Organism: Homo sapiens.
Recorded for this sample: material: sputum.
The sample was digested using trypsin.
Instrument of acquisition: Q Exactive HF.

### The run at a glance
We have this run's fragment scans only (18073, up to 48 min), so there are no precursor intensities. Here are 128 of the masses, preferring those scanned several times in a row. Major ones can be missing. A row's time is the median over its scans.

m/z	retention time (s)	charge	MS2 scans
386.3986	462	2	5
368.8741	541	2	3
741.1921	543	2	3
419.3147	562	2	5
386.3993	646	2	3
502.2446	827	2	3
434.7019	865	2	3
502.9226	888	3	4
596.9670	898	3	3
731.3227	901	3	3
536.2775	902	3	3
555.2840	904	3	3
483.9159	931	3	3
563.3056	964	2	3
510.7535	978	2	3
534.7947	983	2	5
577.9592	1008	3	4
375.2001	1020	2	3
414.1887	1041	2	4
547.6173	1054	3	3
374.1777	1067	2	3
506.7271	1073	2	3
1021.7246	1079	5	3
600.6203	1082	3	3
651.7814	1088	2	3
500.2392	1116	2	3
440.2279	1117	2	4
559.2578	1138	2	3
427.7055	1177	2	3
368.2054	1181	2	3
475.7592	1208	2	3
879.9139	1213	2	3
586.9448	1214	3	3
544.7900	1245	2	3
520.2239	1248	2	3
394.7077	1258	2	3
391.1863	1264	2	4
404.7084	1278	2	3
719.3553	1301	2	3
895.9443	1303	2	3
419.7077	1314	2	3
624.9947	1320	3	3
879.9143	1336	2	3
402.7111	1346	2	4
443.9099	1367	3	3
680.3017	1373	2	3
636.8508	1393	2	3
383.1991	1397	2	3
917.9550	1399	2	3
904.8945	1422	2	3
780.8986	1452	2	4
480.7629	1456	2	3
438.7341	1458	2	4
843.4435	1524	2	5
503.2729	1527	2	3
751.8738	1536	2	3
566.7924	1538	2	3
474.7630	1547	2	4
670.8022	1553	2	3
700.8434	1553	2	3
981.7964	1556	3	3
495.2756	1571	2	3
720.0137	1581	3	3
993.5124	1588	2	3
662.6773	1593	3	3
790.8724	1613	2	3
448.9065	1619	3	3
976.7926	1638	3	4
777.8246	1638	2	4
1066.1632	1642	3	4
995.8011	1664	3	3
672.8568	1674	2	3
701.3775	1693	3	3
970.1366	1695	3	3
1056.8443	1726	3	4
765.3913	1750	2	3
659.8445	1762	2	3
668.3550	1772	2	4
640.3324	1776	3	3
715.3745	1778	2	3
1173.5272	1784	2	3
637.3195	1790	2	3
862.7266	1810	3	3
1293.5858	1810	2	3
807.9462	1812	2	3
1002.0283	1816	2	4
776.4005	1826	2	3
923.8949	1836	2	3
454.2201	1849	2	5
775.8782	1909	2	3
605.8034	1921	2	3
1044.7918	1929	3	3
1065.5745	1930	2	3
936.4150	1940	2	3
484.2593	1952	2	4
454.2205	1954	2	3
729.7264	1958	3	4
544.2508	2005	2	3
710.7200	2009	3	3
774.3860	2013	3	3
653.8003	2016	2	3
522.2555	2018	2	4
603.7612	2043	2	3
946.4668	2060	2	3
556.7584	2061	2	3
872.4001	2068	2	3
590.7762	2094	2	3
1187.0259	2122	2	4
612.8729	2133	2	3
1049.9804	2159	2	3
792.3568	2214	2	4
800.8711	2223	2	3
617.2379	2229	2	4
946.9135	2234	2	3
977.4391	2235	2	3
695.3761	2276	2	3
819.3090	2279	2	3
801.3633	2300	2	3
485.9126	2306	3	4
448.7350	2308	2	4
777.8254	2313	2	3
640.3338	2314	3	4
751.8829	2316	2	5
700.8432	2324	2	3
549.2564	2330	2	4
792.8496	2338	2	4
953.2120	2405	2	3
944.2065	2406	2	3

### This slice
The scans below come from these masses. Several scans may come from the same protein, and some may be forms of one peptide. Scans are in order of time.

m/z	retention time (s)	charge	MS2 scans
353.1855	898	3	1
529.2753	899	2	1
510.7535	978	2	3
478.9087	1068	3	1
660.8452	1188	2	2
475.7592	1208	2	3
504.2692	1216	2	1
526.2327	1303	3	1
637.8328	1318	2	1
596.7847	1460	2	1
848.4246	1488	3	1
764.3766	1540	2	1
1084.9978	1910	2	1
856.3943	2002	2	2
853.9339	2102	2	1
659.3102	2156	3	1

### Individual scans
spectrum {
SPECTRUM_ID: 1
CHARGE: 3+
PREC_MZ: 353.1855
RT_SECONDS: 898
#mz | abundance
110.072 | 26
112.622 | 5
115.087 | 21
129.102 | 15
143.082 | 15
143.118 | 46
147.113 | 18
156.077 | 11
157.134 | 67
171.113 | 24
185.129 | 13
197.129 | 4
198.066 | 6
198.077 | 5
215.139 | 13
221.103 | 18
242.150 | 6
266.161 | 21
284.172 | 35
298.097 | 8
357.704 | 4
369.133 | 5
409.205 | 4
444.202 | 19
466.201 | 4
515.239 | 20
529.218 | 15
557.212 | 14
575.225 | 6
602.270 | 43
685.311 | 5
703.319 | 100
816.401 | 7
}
Marked peaks: y1 +K = 147.11; y2 +H = 284.17; y3 +C[Carbamidomethyl] = 444.20; y4 +A = 515.24; y5 +S = 602.27; y6 +T = 703.32; y7 +I = 816.40; b2 +VA = 171.11; b3 +A = 242.15; y1-H2O = 129.10; y2-H2O = 266.16; y6-H2O = 685.31; a2 = 143.12; internal AA-CO = 115.09; internal AA = 143.08; internal AI-CO = 157.13; internal AI = 185.13; internal IT-H2O = 197.13; internal IT = 215.14; internal C[Carbamidomethyl]H = 298.10; internal AC[Carbamidomethyl]H = 369.13; imm H = 110.07
Interpretation: VAAITSAC[Carbamidomethyl]HK (99%)

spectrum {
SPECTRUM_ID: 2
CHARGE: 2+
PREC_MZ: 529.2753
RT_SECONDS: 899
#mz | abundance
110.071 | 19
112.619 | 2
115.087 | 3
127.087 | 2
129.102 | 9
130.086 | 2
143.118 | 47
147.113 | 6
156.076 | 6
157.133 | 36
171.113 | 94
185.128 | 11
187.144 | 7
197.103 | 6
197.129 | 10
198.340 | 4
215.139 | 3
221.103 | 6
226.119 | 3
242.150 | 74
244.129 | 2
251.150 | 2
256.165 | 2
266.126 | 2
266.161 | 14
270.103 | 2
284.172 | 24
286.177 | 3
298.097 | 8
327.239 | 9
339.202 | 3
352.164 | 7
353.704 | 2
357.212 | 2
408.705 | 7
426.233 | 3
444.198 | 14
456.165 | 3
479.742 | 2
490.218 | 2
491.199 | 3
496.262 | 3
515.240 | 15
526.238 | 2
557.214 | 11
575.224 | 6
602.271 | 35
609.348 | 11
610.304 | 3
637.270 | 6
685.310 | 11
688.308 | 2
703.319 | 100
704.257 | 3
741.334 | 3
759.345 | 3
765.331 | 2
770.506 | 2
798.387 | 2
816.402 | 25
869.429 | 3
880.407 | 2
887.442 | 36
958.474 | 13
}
Same neutral mass as scan 1, at another charge and at about the same time. The peaks in common include scan 1's b3, y1, y2, y3, y4, y5, y6 and y7.
Marked peaks: y1 +K = 147.11; y2 +H = 284.17; y3 +C[Carbamidomethyl] = 444.20; y4 +A = 515.24; y5 +S = 602.27; y6 +T = 703.32; y6(2+) = 352.16; y7 +I = 816.40; y7(2+) = 408.71; y8 +A = 887.44; y9 +A = 958.47; y9(2+) = 479.74; b2 +VA = 171.11; b3 +A = 242.15; y1-H2O = 129.10; y1-NH3 = 130.09; y2-H2O = 266.16; y6-H2O = 685.31; y7-H2O = 798.39; y8-H2O = 869.43; a2 = 143.12; internal AI-CO = 157.13; internal AI = 185.13; internal IT-CO = 187.14; internal IT-H2O = 197.13; internal IT = 215.14; internal AAI = 256.17; internal C[Carbamidomethyl]H-CO = 270.10; internal AIT = 286.18; internal C[Carbamidomethyl]H = 298.10; internal AAIT = 357.21; internal SAC[Carbamidomethyl]H = 456.17; imm H = 110.07
Interpretation: VAAITSAC[Carbamidomethyl]HK (99%)

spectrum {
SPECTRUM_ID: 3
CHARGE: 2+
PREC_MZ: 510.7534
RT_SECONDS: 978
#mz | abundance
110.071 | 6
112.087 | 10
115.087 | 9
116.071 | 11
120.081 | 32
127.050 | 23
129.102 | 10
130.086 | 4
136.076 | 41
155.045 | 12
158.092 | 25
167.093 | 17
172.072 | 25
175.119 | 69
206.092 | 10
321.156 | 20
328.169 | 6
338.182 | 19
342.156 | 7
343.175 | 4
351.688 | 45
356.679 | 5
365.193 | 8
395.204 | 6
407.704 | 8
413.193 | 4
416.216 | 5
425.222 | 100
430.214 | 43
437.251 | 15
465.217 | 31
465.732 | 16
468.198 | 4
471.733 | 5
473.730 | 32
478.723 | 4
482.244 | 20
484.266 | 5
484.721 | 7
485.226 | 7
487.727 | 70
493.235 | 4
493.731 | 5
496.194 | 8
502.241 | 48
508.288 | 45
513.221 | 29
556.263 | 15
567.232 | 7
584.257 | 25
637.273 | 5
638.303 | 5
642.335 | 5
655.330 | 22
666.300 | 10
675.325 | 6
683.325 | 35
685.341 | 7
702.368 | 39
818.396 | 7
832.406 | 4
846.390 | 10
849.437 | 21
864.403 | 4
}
Marked peaks: y1 +R = 175.12; y2 +Y = 338.18; y3 +V = 437.25; y4 +A = 508.29; y5 +H[Carbamidomethyl] = 702.37; y5(2+) = 351.69; y6 +F = 849.44; y6(2+) = 425.22; y7(2+) +N = 482.24; b2 +GN = 172.07; b4 +FH[Carbamidomethyl] = 513.22; b5 +A = 584.26; b6 +V = 683.33; b7 +Y = 846.39; y1-NH3 = 158.09; y2-NH3 = 321.16; y5-NH3 = 685.34; y5-NH3(2+) = 343.18; y6-NH3 = 832.41; y7-NH3(2+) = 473.73; b2-NH3 = 155.05; b4-NH3 = 496.19; b5-NH3 = 567.23; b6-NH3 = 666.30; a4 = 485.23; a5 = 556.26; a6 = 655.33; a7 = 818.40; p-NH3(2+) = 502.24; internal FH[Carbamidomethyl] = 342.16; internal H[Carbamidomethyl]AV = 365.19; internal FH[Carbamidomethyl]A = 413.19; imm H = 110.07; imm R-NH3 = 112.09; imm F = 120.08; imm Y = 136.08
Interpretation: GNFH[Carbamidomethyl]AVYR (90%)

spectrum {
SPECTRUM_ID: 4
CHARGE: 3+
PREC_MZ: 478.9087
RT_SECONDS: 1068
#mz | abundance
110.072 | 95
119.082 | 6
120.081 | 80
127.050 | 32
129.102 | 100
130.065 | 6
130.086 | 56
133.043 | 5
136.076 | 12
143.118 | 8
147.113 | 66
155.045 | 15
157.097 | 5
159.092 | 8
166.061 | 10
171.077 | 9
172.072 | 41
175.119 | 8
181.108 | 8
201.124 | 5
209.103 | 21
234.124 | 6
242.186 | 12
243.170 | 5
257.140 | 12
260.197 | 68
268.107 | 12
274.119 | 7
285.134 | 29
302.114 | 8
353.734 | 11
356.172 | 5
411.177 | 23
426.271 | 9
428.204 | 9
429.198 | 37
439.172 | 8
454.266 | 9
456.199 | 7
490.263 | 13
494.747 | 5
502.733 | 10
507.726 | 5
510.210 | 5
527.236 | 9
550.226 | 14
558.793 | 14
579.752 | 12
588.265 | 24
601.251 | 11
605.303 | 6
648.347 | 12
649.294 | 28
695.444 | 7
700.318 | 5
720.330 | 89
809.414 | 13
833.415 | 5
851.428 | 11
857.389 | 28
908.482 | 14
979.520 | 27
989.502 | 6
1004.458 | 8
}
Marked peaks: y1 +K = 147.11; y2 +L = 260.20; y6 = 809.41; y7 +V = 908.48; y8 +A = 979.52; y8(2+) = 490.26; y9(2+) +H = 558.79; b2 +GN = 172.07; b4 +FH = 456.20; b5 +A = 527.24; b10(2+) = 588.27; y1-H2O = 129.10; y1-NH3 = 130.09; y2-H2O = 242.19; y2-NH3 = 243.17; b2-NH3 = 155.05; b3-NH3 = 302.11; b4-NH3 = 439.17; b5-NH3 = 510.21; b10-NH3(2+) = 579.75; a4 = 428.20; internal HA-CO = 181.11; internal HA = 209.10; internal FH-CO = 257.14; internal FH = 285.13; internal FHA = 356.17; internal YRDD = 550.23; imm H = 110.07; imm F = 120.08; imm Y = 136.08
Interpretation: GNFHAVYRDDLK (99%)

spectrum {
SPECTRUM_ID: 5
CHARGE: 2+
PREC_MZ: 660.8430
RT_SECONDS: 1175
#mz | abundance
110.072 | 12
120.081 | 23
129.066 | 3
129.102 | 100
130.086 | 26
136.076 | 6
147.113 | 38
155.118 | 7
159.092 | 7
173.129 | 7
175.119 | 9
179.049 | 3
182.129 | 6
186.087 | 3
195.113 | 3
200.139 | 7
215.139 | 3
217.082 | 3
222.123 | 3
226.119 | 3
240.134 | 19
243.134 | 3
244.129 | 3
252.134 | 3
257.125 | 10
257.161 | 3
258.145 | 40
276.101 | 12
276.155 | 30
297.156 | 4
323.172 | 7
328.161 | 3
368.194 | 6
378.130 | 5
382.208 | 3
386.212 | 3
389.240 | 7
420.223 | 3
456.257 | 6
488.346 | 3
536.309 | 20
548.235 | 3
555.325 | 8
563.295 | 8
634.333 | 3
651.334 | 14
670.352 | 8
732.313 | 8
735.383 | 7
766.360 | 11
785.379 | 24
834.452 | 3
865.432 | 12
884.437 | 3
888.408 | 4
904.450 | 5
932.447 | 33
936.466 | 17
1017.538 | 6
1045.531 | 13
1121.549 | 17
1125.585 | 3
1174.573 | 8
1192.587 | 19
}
Marked peaks: y1 +K = 147.11; y2 +E = 276.16; y3 +I = 389.24; y4 +F = 536.31; y5 +D = 651.33; y6 +D = 766.36; y7 +V = 865.43; y8 +A = 936.47; y10 +GQ = 1121.55; y11 +A = 1192.59; b2 +KA = 200.14; b3 +G = 257.16; b5 +QA = 456.26; b6 +V = 555.33; b7 +D = 670.35; b8 +D = 785.38; b9 +F = 932.45; b10 +I = 1045.53; b11 +E = 1174.57; y1-H2O = 129.10; y1-NH3 = 130.09; y2-H2O = 258.15; b2-H2O = 182.13; b3-NH3 = 240.13; b4-NH3 = 368.19; a9 = 904.45; a10 = 1017.54; internal AG = 129.07; internal GQ = 186.09; internal IE-CO = 215.14; internal IE = 243.13; internal AGQ = 257.13; internal AGQA = 328.16; internal DDF = 378.13; imm F = 120.08
Interpretation: KAGQAVDDFIEK (99%)

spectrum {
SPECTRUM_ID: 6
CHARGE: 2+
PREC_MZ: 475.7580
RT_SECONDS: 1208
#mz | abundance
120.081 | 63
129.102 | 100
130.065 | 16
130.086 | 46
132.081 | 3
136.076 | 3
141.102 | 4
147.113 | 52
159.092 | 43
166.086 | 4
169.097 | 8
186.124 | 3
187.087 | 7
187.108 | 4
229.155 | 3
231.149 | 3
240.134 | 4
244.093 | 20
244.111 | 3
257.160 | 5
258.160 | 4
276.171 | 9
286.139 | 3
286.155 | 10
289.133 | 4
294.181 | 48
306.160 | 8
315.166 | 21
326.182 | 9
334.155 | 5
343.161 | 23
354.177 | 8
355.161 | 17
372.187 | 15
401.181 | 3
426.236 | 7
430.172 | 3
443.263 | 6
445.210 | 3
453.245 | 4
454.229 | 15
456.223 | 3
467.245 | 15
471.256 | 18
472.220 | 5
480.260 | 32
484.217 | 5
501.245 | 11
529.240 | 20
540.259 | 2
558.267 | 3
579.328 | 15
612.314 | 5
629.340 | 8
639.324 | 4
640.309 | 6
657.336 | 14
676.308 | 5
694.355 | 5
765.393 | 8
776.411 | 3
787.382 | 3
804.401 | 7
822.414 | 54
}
Marked peaks: y1 +K = 147.11; y2 +F = 294.18; y3 +W = 480.26; y4 +V = 579.33; y5 +D = 694.36; y6 +A = 765.39; y7 +G = 822.41; b2 +KG = 186.12; b3 +A = 257.16; b4 +D = 372.19; b5 +V = 471.26; b6 +W = 657.34; b7 +F = 804.40; y1-H2O = 129.10; y1-NH3 = 130.09; y2-H2O = 276.17; b2-NH3 = 169.10; b3-NH3 = 240.13; b4-H2O = 354.18; b4-NH3 = 355.16; b5-H2O = 453.25; b5-NH3 = 454.23; b6-H2O = 639.32; b6-NH3 = 640.31; b7-NH3 = 787.38; a5 = 443.26; a6 = 629.34; a7 = 776.41; p-NH3(2+) = 467.25; internal GAD = 244.09; internal VW-CO = 258.16; internal ADV = 286.14; internal VW = 286.16; internal WF-CO = 306.16; internal WF = 334.16; internal GADV = 343.16; internal DVW = 401.18; internal ADVW = 472.22; imm F = 120.08; imm W = 159.09
Interpretation: KGADVWFK (99%)

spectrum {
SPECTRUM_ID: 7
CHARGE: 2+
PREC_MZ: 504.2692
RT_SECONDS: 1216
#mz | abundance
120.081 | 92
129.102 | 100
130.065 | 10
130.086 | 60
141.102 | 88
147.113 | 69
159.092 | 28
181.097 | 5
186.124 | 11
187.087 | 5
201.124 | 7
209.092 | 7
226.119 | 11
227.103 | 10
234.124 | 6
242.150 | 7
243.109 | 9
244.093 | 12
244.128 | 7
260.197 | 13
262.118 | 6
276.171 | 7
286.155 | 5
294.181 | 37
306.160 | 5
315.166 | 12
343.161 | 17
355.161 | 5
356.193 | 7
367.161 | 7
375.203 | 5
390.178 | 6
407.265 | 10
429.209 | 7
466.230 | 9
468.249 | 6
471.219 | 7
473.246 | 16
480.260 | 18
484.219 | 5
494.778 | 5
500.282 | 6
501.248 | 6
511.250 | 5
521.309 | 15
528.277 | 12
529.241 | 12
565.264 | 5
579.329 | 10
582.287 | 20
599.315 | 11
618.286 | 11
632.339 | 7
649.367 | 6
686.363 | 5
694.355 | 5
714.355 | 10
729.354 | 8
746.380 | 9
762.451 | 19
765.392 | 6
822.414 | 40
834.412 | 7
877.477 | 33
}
Against scan 6, the neutral mass is about 57.02 Da heavier. Shared peaks include scan 6's y1, y2, y3, y4, y5, y6 and y7. Shifted by that mass: that scan's b4 to 429.21, b5 to 528.28, b6 to 714.36.
Marked peaks: y1 +K = 147.11; y2 +F = 294.18; y3 +W = 480.26; y4 +V = 579.33; y5 +D = 694.36; y6 +A = 765.39; y7 +G = 822.41; b1 +[Carbamidomethyl]-K = 186.12; b4 +GAD = 429.21; b5 +V = 528.28; b6 +W = 714.36; y1-H2O = 129.10; y1-NH3 = 130.09; y2-H2O = 276.17; b2-NH3 = 226.12; b5-NH3 = 511.25; a5 = 500.28; a6 = 686.36; internal GAD = 244.09; internal VW = 286.16; internal GADV = 343.16; imm F = 120.08; imm W = 159.09
Interpretation: [Carbamidomethyl]-KGADVWFK (85%)

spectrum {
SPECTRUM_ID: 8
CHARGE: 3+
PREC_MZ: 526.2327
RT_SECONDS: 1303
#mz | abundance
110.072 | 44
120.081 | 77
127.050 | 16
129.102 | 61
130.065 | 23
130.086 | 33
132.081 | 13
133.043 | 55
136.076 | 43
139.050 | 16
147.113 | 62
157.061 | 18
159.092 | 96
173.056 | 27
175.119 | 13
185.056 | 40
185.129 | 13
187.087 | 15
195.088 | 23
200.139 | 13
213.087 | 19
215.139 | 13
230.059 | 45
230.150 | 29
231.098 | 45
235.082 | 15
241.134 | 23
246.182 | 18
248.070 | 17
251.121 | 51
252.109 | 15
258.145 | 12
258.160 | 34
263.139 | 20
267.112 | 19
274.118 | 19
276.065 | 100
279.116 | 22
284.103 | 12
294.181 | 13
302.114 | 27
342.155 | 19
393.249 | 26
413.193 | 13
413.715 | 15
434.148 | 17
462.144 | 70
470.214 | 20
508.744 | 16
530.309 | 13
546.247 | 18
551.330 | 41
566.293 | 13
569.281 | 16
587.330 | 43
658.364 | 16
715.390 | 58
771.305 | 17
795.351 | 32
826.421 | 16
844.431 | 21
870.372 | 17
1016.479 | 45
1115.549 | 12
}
Marked peaks: y1 +K = 147.11; y2 +V = 246.18; y3 +F = 393.25; y4 +H = 530.31; y5 +G = 587.33; y6 +A = 658.36; y7 +G = 715.39; y8 +E = 844.43; y10 +GD = 1016.48; y10(2+) = 508.74; y11 +V = 1115.55; b2 +C[Carbamidomethyl]D = 276.07; b3 +W = 462.14; y1-H2O = 129.10; y1-NH3 = 130.09; y8-H2O = 826.42; y8-H2O(2+) = 413.72; a1 = 133.04; a2 = 248.07; a3 = 434.15; internal GD = 173.06; internal GH = 195.09; internal DW-CO = 274.12; internal DW = 302.11; internal GHF = 342.16; internal AGHF = 413.19; imm H = 110.07; imm F = 120.08; imm W = 159.09
Interpretation: C[Carbamidomethyl]DWVGDEGAGHFVK (99%)

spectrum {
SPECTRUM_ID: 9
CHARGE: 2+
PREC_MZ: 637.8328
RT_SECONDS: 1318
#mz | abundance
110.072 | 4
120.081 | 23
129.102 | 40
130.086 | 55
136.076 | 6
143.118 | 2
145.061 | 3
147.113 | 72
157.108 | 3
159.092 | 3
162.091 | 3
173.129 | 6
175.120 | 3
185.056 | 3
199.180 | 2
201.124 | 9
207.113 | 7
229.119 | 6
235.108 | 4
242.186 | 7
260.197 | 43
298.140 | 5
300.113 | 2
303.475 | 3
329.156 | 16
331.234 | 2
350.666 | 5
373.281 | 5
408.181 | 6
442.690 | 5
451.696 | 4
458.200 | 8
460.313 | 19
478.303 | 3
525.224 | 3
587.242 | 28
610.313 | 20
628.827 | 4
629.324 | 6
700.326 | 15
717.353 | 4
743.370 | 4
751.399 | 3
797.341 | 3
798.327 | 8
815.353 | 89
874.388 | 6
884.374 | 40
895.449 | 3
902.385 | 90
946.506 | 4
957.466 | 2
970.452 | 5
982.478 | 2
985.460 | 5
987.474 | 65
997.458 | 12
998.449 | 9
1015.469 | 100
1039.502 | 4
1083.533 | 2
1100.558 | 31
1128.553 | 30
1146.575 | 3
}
Marked peaks: y1 +K = 147.11; y2 +I = 260.20; y3 +L = 373.28; y4 +S = 460.31; y8 = 946.51; b3 +RGD = 329.16; b4 +E = 458.20; b5 +E = 587.24; b6 +L = 700.33; b6(2+) = 350.67; b7 +D = 815.35; b7(2+) = 408.18; b8 +S = 902.39; b8(2+) = 451.70; b9 +L = 1015.47; b10 +I = 1128.55; y1-H2O = 129.10; y1-NH3 = 130.09; y2-H2O = 242.19; b7-H2O = 797.34; b7-NH3 = 798.33; b8-H2O = 884.37; b8-H2O(2+) = 442.69; b9-H2O = 997.46; b9-NH3 = 998.45; a8 = 874.39; a9 = 987.47; a10 = 1100.56; p-H2O(2+) = 628.83; p-NH3(2+) = 629.32; internal SL-CO = 173.13; internal SL = 201.12; internal LD = 229.12
Interpretation: RGDEELDSLIK (99%)

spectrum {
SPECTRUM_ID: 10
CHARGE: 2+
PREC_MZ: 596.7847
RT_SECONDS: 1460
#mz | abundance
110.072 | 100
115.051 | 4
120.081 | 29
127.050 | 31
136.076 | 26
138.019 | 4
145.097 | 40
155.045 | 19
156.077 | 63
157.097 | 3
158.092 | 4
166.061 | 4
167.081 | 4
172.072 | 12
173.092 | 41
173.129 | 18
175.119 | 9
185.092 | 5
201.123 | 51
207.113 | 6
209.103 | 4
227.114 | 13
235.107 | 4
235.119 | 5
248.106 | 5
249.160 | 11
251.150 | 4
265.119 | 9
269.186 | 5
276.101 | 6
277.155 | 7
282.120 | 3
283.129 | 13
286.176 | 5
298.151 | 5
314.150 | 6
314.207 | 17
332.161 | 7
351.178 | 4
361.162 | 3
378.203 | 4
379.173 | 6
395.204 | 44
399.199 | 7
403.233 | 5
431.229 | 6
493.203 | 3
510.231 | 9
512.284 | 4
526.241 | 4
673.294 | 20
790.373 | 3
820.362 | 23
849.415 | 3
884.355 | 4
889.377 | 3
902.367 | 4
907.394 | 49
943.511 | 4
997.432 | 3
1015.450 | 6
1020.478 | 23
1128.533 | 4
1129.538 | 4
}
Marked peaks: y1 +R = 175.12; y3 +GY = 395.20; y4 +D = 510.23; y5 +Y = 673.29; y6 +F = 820.36; y7 +S = 907.39; y8 +L = 1020.48; b2 +TA = 173.09; b3 +L = 286.18; y1-NH3 = 158.09; y4-NH3 = 493.20; y7-H2O = 889.38; a2 = 145.10; imm F = 120.08; imm Y = 136.08
Interpretation: TALSFYDGYR (99%)

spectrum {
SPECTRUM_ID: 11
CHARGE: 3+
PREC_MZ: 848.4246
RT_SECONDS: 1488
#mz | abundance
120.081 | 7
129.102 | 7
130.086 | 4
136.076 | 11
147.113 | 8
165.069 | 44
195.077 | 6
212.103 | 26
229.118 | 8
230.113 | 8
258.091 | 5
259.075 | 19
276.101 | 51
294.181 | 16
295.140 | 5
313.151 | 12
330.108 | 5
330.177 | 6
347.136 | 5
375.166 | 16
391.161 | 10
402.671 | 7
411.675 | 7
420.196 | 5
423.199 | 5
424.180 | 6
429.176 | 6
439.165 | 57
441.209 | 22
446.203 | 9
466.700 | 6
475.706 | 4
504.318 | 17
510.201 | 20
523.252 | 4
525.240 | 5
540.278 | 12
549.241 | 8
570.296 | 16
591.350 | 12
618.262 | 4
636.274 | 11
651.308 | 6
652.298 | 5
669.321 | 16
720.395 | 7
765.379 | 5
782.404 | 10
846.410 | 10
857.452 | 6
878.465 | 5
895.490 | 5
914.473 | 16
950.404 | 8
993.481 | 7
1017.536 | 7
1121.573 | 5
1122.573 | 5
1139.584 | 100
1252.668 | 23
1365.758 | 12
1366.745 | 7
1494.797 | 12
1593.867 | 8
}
Marked peaks: y1 +K = 147.11; y2 +F = 294.18; y4 +PI = 504.32; y5 +S = 591.35; y6 +E = 720.40; y7 +H = 857.45; y8 +G = 914.47; y10 +PQ = 1139.58; y10(2+) = 570.30; y11 +L = 1252.67; y12 +I = 1365.76; y13 +E = 1494.80; y14 +V = 1593.87; y18(2+) = 1017.54; b2 +M[Oxidation]Q = 276.10; b3 +Y = 439.17; b4 +A = 510.20; b8 = 950.40; y1-H2O = 129.10; y1-NH3 = 130.09; y10-H2O = 1121.57; b2-CH4SO = 212.10; b2-H2O = 258.09; b2-NH3 = 259.08; b3-CH4SO = 375.17; b4-CH4SO = 446.20; internal VE = 229.12; internal TQ = 230.11; internal PNT-H2O = 295.14; internal PNT = 313.15; internal PQGH = 420.20; internal PNTQ = 441.21; internal PNTQV = 540.28; internal PQGHE = 549.24; internal PQGHES = 636.27; internal PNTQVE = 669.32; imm F = 120.08; imm Y = 136.08; y10-H2O 13C = 1122.57
Interpretation: M[Oxidation]QYAPNTQVEILPQGHESPIFK (99%)

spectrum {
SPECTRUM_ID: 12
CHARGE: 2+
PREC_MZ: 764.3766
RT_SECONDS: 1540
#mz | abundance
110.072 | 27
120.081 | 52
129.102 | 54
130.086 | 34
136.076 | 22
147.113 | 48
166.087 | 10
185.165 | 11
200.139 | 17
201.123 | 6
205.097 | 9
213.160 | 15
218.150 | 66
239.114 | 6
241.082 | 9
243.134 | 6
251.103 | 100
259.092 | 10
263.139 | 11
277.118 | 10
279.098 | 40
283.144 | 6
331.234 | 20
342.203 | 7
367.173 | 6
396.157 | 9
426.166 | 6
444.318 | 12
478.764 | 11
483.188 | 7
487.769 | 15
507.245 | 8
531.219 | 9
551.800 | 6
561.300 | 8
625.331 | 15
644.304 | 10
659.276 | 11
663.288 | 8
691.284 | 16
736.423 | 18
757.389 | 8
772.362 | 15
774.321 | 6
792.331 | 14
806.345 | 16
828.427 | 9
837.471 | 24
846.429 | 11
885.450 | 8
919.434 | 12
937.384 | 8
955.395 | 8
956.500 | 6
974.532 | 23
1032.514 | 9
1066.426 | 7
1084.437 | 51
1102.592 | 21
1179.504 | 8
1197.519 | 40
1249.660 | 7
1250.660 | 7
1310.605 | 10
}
Marked peaks: y1 +K = 147.11; y2 +A = 218.15; y3 +L = 331.23; y4 +L = 444.32; y6 +YE = 736.42; y7 +T = 837.47; y8 +H = 974.53; y8(2+) = 487.77; y10 +GA = 1102.59; y10(2+) = 551.80; y11 +F = 1249.66; y11(2+) = 625.33; b2 +DY = 279.10; b3 +F = 426.17; b4 +G = 483.19; b6 +AH = 691.28; b7 +T = 792.33; b8 +Y = 955.40; b9 +E = 1084.44; b10 +L = 1197.52; b11 +L = 1310.61; y1-H2O = 129.10; y1-NH3 = 130.09; y2-H2O = 200.14; y2-NH3 = 201.12; y8-H2O(2+) = 478.76; b7-H2O = 774.32; b8-H2O = 937.38; b9-H2O = 1066.43; b10-H2O = 1179.50; a2 = 251.10; a6 = 663.29; internal FG = 205.10; internal HT = 239.11; internal EL = 243.13; internal GAHT = 367.17; internal TYEL = 507.25; internal HTYE = 531.22; imm H = 110.07; imm F = 120.08; imm Y = 136.08; y11 13C = 1250.66
Interpretation: DYFGAHTYELLAK (99%)

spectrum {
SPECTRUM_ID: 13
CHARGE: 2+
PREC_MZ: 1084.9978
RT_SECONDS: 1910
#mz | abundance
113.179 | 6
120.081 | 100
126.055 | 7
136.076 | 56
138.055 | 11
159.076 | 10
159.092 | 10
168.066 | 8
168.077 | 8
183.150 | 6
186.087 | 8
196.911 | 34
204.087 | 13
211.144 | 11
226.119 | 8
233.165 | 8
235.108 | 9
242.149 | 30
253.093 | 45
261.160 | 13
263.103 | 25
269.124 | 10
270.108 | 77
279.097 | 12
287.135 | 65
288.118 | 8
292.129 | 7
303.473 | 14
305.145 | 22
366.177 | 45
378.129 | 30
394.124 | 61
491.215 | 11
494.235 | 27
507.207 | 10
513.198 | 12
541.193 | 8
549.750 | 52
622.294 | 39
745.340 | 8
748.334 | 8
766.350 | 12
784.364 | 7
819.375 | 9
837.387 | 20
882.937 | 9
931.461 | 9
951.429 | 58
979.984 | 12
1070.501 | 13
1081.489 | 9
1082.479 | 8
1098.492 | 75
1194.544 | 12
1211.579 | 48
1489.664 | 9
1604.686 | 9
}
Marked peaks: y3 +QGT = 305.15; b2 +DH = 253.09; b3 +L = 366.18; b4 +Q = 494.24; b5 +Q = 622.29; b7 +GS = 766.35; b8 +A = 837.39; b9 +N = 951.43; b10 +F = 1098.49; b10(2+) = 549.75; b11 +I = 1211.58; b13 +YD = 1489.66; b13(2+) = 745.34; b14 +D = 1604.69; y2-H2O = 159.08; y3-H2O = 287.14; y3-NH3 = 288.12; b7-H2O = 748.33; b8-H2O = 819.38; b11-NH3 = 1194.54; a10 = 1070.50; internal QG = 186.09; internal FI-CO = 233.17; internal DF-CO = 235.11; internal LQ = 242.15; internal FI = 261.16; internal DF = 263.10; internal YD = 279.10; internal DDF = 378.13; internal YDD = 394.12; internal DDFL = 491.22; internal IYDD = 507.21; internal YDDF = 541.19; imm F = 120.08; imm Y = 136.08
Interpretation: DHLQQGSANFIYDDFLQGT (99%)

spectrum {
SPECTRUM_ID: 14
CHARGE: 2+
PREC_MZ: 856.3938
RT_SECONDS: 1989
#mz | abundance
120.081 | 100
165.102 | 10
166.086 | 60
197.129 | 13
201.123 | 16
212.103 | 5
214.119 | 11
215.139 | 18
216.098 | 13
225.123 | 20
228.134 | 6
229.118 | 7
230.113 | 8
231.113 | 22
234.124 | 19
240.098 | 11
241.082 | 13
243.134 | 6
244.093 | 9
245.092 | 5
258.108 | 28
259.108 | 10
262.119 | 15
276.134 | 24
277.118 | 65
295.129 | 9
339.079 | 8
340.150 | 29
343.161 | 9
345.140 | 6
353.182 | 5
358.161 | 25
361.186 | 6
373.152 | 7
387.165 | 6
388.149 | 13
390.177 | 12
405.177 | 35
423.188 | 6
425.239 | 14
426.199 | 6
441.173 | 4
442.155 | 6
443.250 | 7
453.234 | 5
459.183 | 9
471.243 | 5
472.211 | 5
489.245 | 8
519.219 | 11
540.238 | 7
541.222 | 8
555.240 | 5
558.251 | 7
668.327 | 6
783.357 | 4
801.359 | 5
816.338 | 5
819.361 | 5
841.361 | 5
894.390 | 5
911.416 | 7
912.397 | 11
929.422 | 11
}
Marked peaks: y1 +F = 166.09; y2 +E = 295.13; y3 +Q = 423.19; y6 +VNF = 783.36; y8 +GA = 911.42; b2 +EL = 243.13; b3 +D = 358.16; b4 +I = 471.24; b7 +NTD = 801.36; b9 +GA = 929.42; y2-H2O = 277.12; y3-H2O = 405.18; y8-NH3 = 894.39; b2-H2O = 225.12; b3-H2O = 340.15; b4-H2O = 453.23; b6-H2O = 668.33; b8-NH3 = 841.36; b9-NH3 = 912.40; a2 = 215.14; a4 = 443.25; internal LD-CO = 201.12; internal VN = 214.12; internal NT = 216.10; internal IN = 228.13; internal LD = 229.12; internal QE-CO = 230.11; internal NF-CO = 234.12; internal QE-H2O = 240.10; internal DGA = 244.09; internal QE = 258.11; internal NF = 262.12; internal FQ = 276.13; internal DIN = 343.16; internal TDGA = 345.14; internal VNF = 361.19; internal NTDG = 388.15; internal NFQ = 390.18; internal VNFQ = 489.25; internal NFQE = 519.22; imm F = 120.08
Interpretation: ELDINTDGAVNFQEF (99%)

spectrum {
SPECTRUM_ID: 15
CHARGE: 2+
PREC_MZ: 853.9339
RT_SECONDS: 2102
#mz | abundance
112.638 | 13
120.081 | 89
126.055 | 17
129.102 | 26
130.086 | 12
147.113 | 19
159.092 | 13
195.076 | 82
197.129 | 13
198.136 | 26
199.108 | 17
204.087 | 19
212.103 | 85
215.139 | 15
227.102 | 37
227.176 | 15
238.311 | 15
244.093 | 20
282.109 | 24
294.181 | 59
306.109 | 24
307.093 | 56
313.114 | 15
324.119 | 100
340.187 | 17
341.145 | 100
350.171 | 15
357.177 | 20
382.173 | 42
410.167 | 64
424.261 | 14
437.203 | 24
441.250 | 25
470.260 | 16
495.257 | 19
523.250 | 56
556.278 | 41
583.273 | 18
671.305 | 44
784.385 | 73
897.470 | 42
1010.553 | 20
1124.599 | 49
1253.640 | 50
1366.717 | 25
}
Marked peaks: y1 +K = 147.11; y2 +F = 294.18; y3 +F = 441.25; y4 +D = 556.28; y5 +D = 671.31; y6 +L = 784.39; y7 +L = 897.47; y8 +L = 1010.55; y9 +N = 1124.60; y10 +Q[Deamidated] = 1253.64; y11 +L = 1366.72; b2 +NP = 212.10; b3 +E = 341.15; b5 +LQ[Deamidated] = 583.27; y1-H2O = 129.10; y1-NH3 = 130.09; b2-NH3 = 195.08; b3-NH3 = 324.12; b4-NH3 = 437.20; internal PE-CO = 199.11; internal PE = 227.10; internal LL = 227.18; internal Q[Deamidated]N = 244.09; internal PEL = 340.19; internal LQ[Deamidated]N = 357.18; internal LQ[Deamidated]NL = 470.26; imm F = 120.08
Interpretation: NPELQ[Deamidated]NLLLDDFFK (99%)

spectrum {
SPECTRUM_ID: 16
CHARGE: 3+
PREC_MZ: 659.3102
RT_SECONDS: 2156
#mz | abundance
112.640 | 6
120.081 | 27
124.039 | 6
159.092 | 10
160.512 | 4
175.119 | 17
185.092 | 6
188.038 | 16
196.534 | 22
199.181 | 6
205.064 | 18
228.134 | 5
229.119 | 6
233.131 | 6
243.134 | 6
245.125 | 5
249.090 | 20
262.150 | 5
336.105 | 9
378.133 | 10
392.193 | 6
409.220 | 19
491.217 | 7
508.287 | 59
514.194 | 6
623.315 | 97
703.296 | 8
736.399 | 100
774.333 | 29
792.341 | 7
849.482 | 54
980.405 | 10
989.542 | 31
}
Marked peaks: y1 +R = 175.12; y2 +S = 262.15; y3 +F = 409.22; y4 +V = 508.29; y5 +D = 623.32; y6 +I = 736.40; y7 +I = 849.48; b2 +M[Oxidation]T = 249.09; b3 +E = 378.13; b4 +L = 491.22; b7 +ETA = 792.34; b9 +MG = 980.41; y2-NH3 = 245.13; y3-NH3 = 392.19; y9-CH4SO = 989.54; b2-CH4SO = 185.09; b6-H2O = 703.30; b7-H2O = 774.33; internal GM[Oxidation] = 205.06; internal ID = 229.12; internal EL = 243.13; internal MGM[Oxidation] = 336.11; imm F = 120.08
Interpretation: M[Oxidation]TELETAMGM[Oxidation]IIDVFSR (85%); or M[Oxidation]TELETAM[Oxidation]GMIIDVFSR (15%)

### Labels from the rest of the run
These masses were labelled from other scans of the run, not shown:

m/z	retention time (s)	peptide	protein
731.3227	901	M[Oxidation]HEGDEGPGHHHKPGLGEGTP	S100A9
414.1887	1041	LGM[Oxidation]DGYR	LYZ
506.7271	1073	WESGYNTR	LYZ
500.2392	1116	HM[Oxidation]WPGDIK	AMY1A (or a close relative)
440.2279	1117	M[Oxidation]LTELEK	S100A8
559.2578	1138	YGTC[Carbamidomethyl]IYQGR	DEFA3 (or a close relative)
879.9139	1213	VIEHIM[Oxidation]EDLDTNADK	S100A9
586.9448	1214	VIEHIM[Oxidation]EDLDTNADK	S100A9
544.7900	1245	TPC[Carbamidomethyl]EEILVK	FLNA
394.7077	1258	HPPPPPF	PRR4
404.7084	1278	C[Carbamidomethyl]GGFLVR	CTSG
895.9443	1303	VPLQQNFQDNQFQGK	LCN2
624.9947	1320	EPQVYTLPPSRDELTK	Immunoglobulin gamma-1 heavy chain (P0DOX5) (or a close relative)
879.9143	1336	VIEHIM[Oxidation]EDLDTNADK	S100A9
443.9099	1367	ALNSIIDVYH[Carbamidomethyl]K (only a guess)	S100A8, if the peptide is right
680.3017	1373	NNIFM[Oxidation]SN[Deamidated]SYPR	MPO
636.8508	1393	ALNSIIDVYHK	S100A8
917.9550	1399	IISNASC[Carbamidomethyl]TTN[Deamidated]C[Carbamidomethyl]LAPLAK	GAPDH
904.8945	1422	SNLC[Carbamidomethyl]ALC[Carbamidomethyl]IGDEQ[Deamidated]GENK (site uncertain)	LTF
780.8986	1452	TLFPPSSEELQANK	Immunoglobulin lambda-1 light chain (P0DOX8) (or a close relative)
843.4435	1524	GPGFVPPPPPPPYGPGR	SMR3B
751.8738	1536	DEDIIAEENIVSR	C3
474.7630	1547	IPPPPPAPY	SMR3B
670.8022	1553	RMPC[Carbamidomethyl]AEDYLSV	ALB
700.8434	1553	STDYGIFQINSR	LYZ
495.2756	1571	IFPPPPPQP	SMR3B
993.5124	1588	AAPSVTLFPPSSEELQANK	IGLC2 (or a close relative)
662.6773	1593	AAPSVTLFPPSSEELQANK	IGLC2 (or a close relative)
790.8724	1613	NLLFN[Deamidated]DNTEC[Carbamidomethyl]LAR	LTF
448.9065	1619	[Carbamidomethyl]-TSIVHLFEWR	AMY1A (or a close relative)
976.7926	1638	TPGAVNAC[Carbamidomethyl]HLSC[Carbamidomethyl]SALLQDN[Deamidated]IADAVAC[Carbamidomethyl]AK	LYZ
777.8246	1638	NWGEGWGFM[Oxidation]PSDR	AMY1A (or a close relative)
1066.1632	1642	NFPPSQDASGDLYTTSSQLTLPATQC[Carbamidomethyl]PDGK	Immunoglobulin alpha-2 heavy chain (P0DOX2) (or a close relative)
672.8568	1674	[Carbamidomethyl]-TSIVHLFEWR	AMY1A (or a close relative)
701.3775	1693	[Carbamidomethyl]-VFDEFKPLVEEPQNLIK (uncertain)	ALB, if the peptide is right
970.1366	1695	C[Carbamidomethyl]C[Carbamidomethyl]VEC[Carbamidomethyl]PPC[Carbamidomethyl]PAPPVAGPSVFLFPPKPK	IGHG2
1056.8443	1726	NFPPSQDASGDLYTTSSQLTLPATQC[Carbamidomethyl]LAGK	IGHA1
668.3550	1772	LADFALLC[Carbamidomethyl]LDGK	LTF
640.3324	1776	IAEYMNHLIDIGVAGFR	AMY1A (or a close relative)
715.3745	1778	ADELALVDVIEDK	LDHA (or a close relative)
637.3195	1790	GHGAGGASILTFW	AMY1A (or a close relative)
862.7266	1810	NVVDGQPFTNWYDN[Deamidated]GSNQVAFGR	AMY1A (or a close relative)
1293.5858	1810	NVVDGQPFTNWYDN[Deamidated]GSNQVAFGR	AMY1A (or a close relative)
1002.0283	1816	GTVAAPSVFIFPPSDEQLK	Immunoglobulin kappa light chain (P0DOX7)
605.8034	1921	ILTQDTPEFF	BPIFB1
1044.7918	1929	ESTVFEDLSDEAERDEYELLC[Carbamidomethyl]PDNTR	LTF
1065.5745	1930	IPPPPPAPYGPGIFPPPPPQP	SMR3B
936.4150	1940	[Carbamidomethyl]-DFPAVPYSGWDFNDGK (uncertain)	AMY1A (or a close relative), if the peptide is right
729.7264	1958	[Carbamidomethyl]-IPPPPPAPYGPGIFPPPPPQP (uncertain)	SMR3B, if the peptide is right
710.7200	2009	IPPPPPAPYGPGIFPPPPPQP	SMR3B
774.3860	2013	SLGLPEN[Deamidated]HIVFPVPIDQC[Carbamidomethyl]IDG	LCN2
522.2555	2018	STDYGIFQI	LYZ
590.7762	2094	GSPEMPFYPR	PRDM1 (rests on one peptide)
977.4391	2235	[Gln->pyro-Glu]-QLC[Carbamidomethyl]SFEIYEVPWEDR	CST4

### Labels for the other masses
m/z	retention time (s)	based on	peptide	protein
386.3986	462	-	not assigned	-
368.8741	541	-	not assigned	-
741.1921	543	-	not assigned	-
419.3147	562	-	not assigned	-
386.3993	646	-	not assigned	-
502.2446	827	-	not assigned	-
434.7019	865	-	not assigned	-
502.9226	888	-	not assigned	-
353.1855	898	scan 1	VAAITSAC[Carbamidomethyl]HK	S100P
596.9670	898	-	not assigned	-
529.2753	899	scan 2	VAAITSAC[Carbamidomethyl]HK	S100P
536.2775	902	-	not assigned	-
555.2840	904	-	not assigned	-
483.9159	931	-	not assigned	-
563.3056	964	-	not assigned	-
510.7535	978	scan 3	GNFH[Carbamidomethyl]AVYR	S100A8
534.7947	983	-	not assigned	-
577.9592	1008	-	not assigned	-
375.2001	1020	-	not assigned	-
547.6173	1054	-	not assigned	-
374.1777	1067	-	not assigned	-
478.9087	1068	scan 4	GNFHAVYRDDLK	S100A8
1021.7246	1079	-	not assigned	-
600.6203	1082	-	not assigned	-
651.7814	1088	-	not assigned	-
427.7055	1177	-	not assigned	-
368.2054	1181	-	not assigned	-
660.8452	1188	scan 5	KAGQAVDDFIEK	PGD
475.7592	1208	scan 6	KGADVWFK	S100A8
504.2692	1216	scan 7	[Carbamidomethyl]-KGADVWFK	S100A8
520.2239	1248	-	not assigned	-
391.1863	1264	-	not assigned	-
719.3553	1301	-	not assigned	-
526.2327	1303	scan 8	C[Carbamidomethyl]DWVGDEGAGHFVK	PGD
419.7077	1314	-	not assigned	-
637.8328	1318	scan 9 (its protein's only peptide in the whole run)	RGDEELDSLIK	H2AZ1 (or a close relative) (rests on one peptide)
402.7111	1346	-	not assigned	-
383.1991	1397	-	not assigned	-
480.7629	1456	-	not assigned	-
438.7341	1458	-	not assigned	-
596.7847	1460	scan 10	TALSFYDGYR	PGD
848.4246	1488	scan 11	M[Oxidation]QYAPNTQVEILPQGHESPIFK	CAPG
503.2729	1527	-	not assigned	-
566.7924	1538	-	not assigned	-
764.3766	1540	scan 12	DYFGAHTYELLAK	PGD
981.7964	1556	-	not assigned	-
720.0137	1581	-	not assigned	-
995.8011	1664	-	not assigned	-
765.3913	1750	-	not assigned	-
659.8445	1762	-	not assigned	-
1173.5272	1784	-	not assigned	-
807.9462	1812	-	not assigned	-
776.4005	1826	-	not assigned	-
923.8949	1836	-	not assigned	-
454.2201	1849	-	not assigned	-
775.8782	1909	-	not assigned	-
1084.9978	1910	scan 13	DHLQQGSANFIYDDFLQGT	GCA
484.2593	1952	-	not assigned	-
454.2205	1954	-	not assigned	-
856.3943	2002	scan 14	ELDINTDGAVNFQEF	S100A8
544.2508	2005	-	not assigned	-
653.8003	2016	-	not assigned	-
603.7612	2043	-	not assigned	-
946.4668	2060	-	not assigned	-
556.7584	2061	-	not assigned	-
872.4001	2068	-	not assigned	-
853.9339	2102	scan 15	NPELQ[Deamidated]NLLLDDFFK	PGD
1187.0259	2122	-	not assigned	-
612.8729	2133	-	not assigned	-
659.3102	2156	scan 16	M[Oxidation]TELETAMGM[Oxidation]IIDVFSR (site uncertain)	S100P
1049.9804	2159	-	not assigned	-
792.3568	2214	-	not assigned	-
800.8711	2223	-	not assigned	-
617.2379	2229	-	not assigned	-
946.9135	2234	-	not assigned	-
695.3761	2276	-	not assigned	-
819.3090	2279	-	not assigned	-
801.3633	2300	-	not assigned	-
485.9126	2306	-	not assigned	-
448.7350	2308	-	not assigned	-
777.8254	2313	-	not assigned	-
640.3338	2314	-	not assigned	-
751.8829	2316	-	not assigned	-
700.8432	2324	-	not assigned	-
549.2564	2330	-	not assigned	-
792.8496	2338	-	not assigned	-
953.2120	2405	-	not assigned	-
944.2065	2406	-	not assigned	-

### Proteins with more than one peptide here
- Scans 1, 2 and 16: 2 peptides of Protein S100-P (S100P, P25815). These scans cover residues 1-17 and 78-87 of its 95 residues.
- Scans 3, 4, 6, 7 and 14: 4 peptides of Protein S100-A8 (S100A8, P05109). These scans cover residues 24-35 and 49-71 of its 93 residues.
- Scans 5, 8, 10, 12 and 15: 5 peptides of 6-phosphogluconate dehydrogenase, decarboxylating (PGD, P52209). These scans cover residues 76-87, 171-184, 383-396, 425-434 and 448-460 of its 483 residues.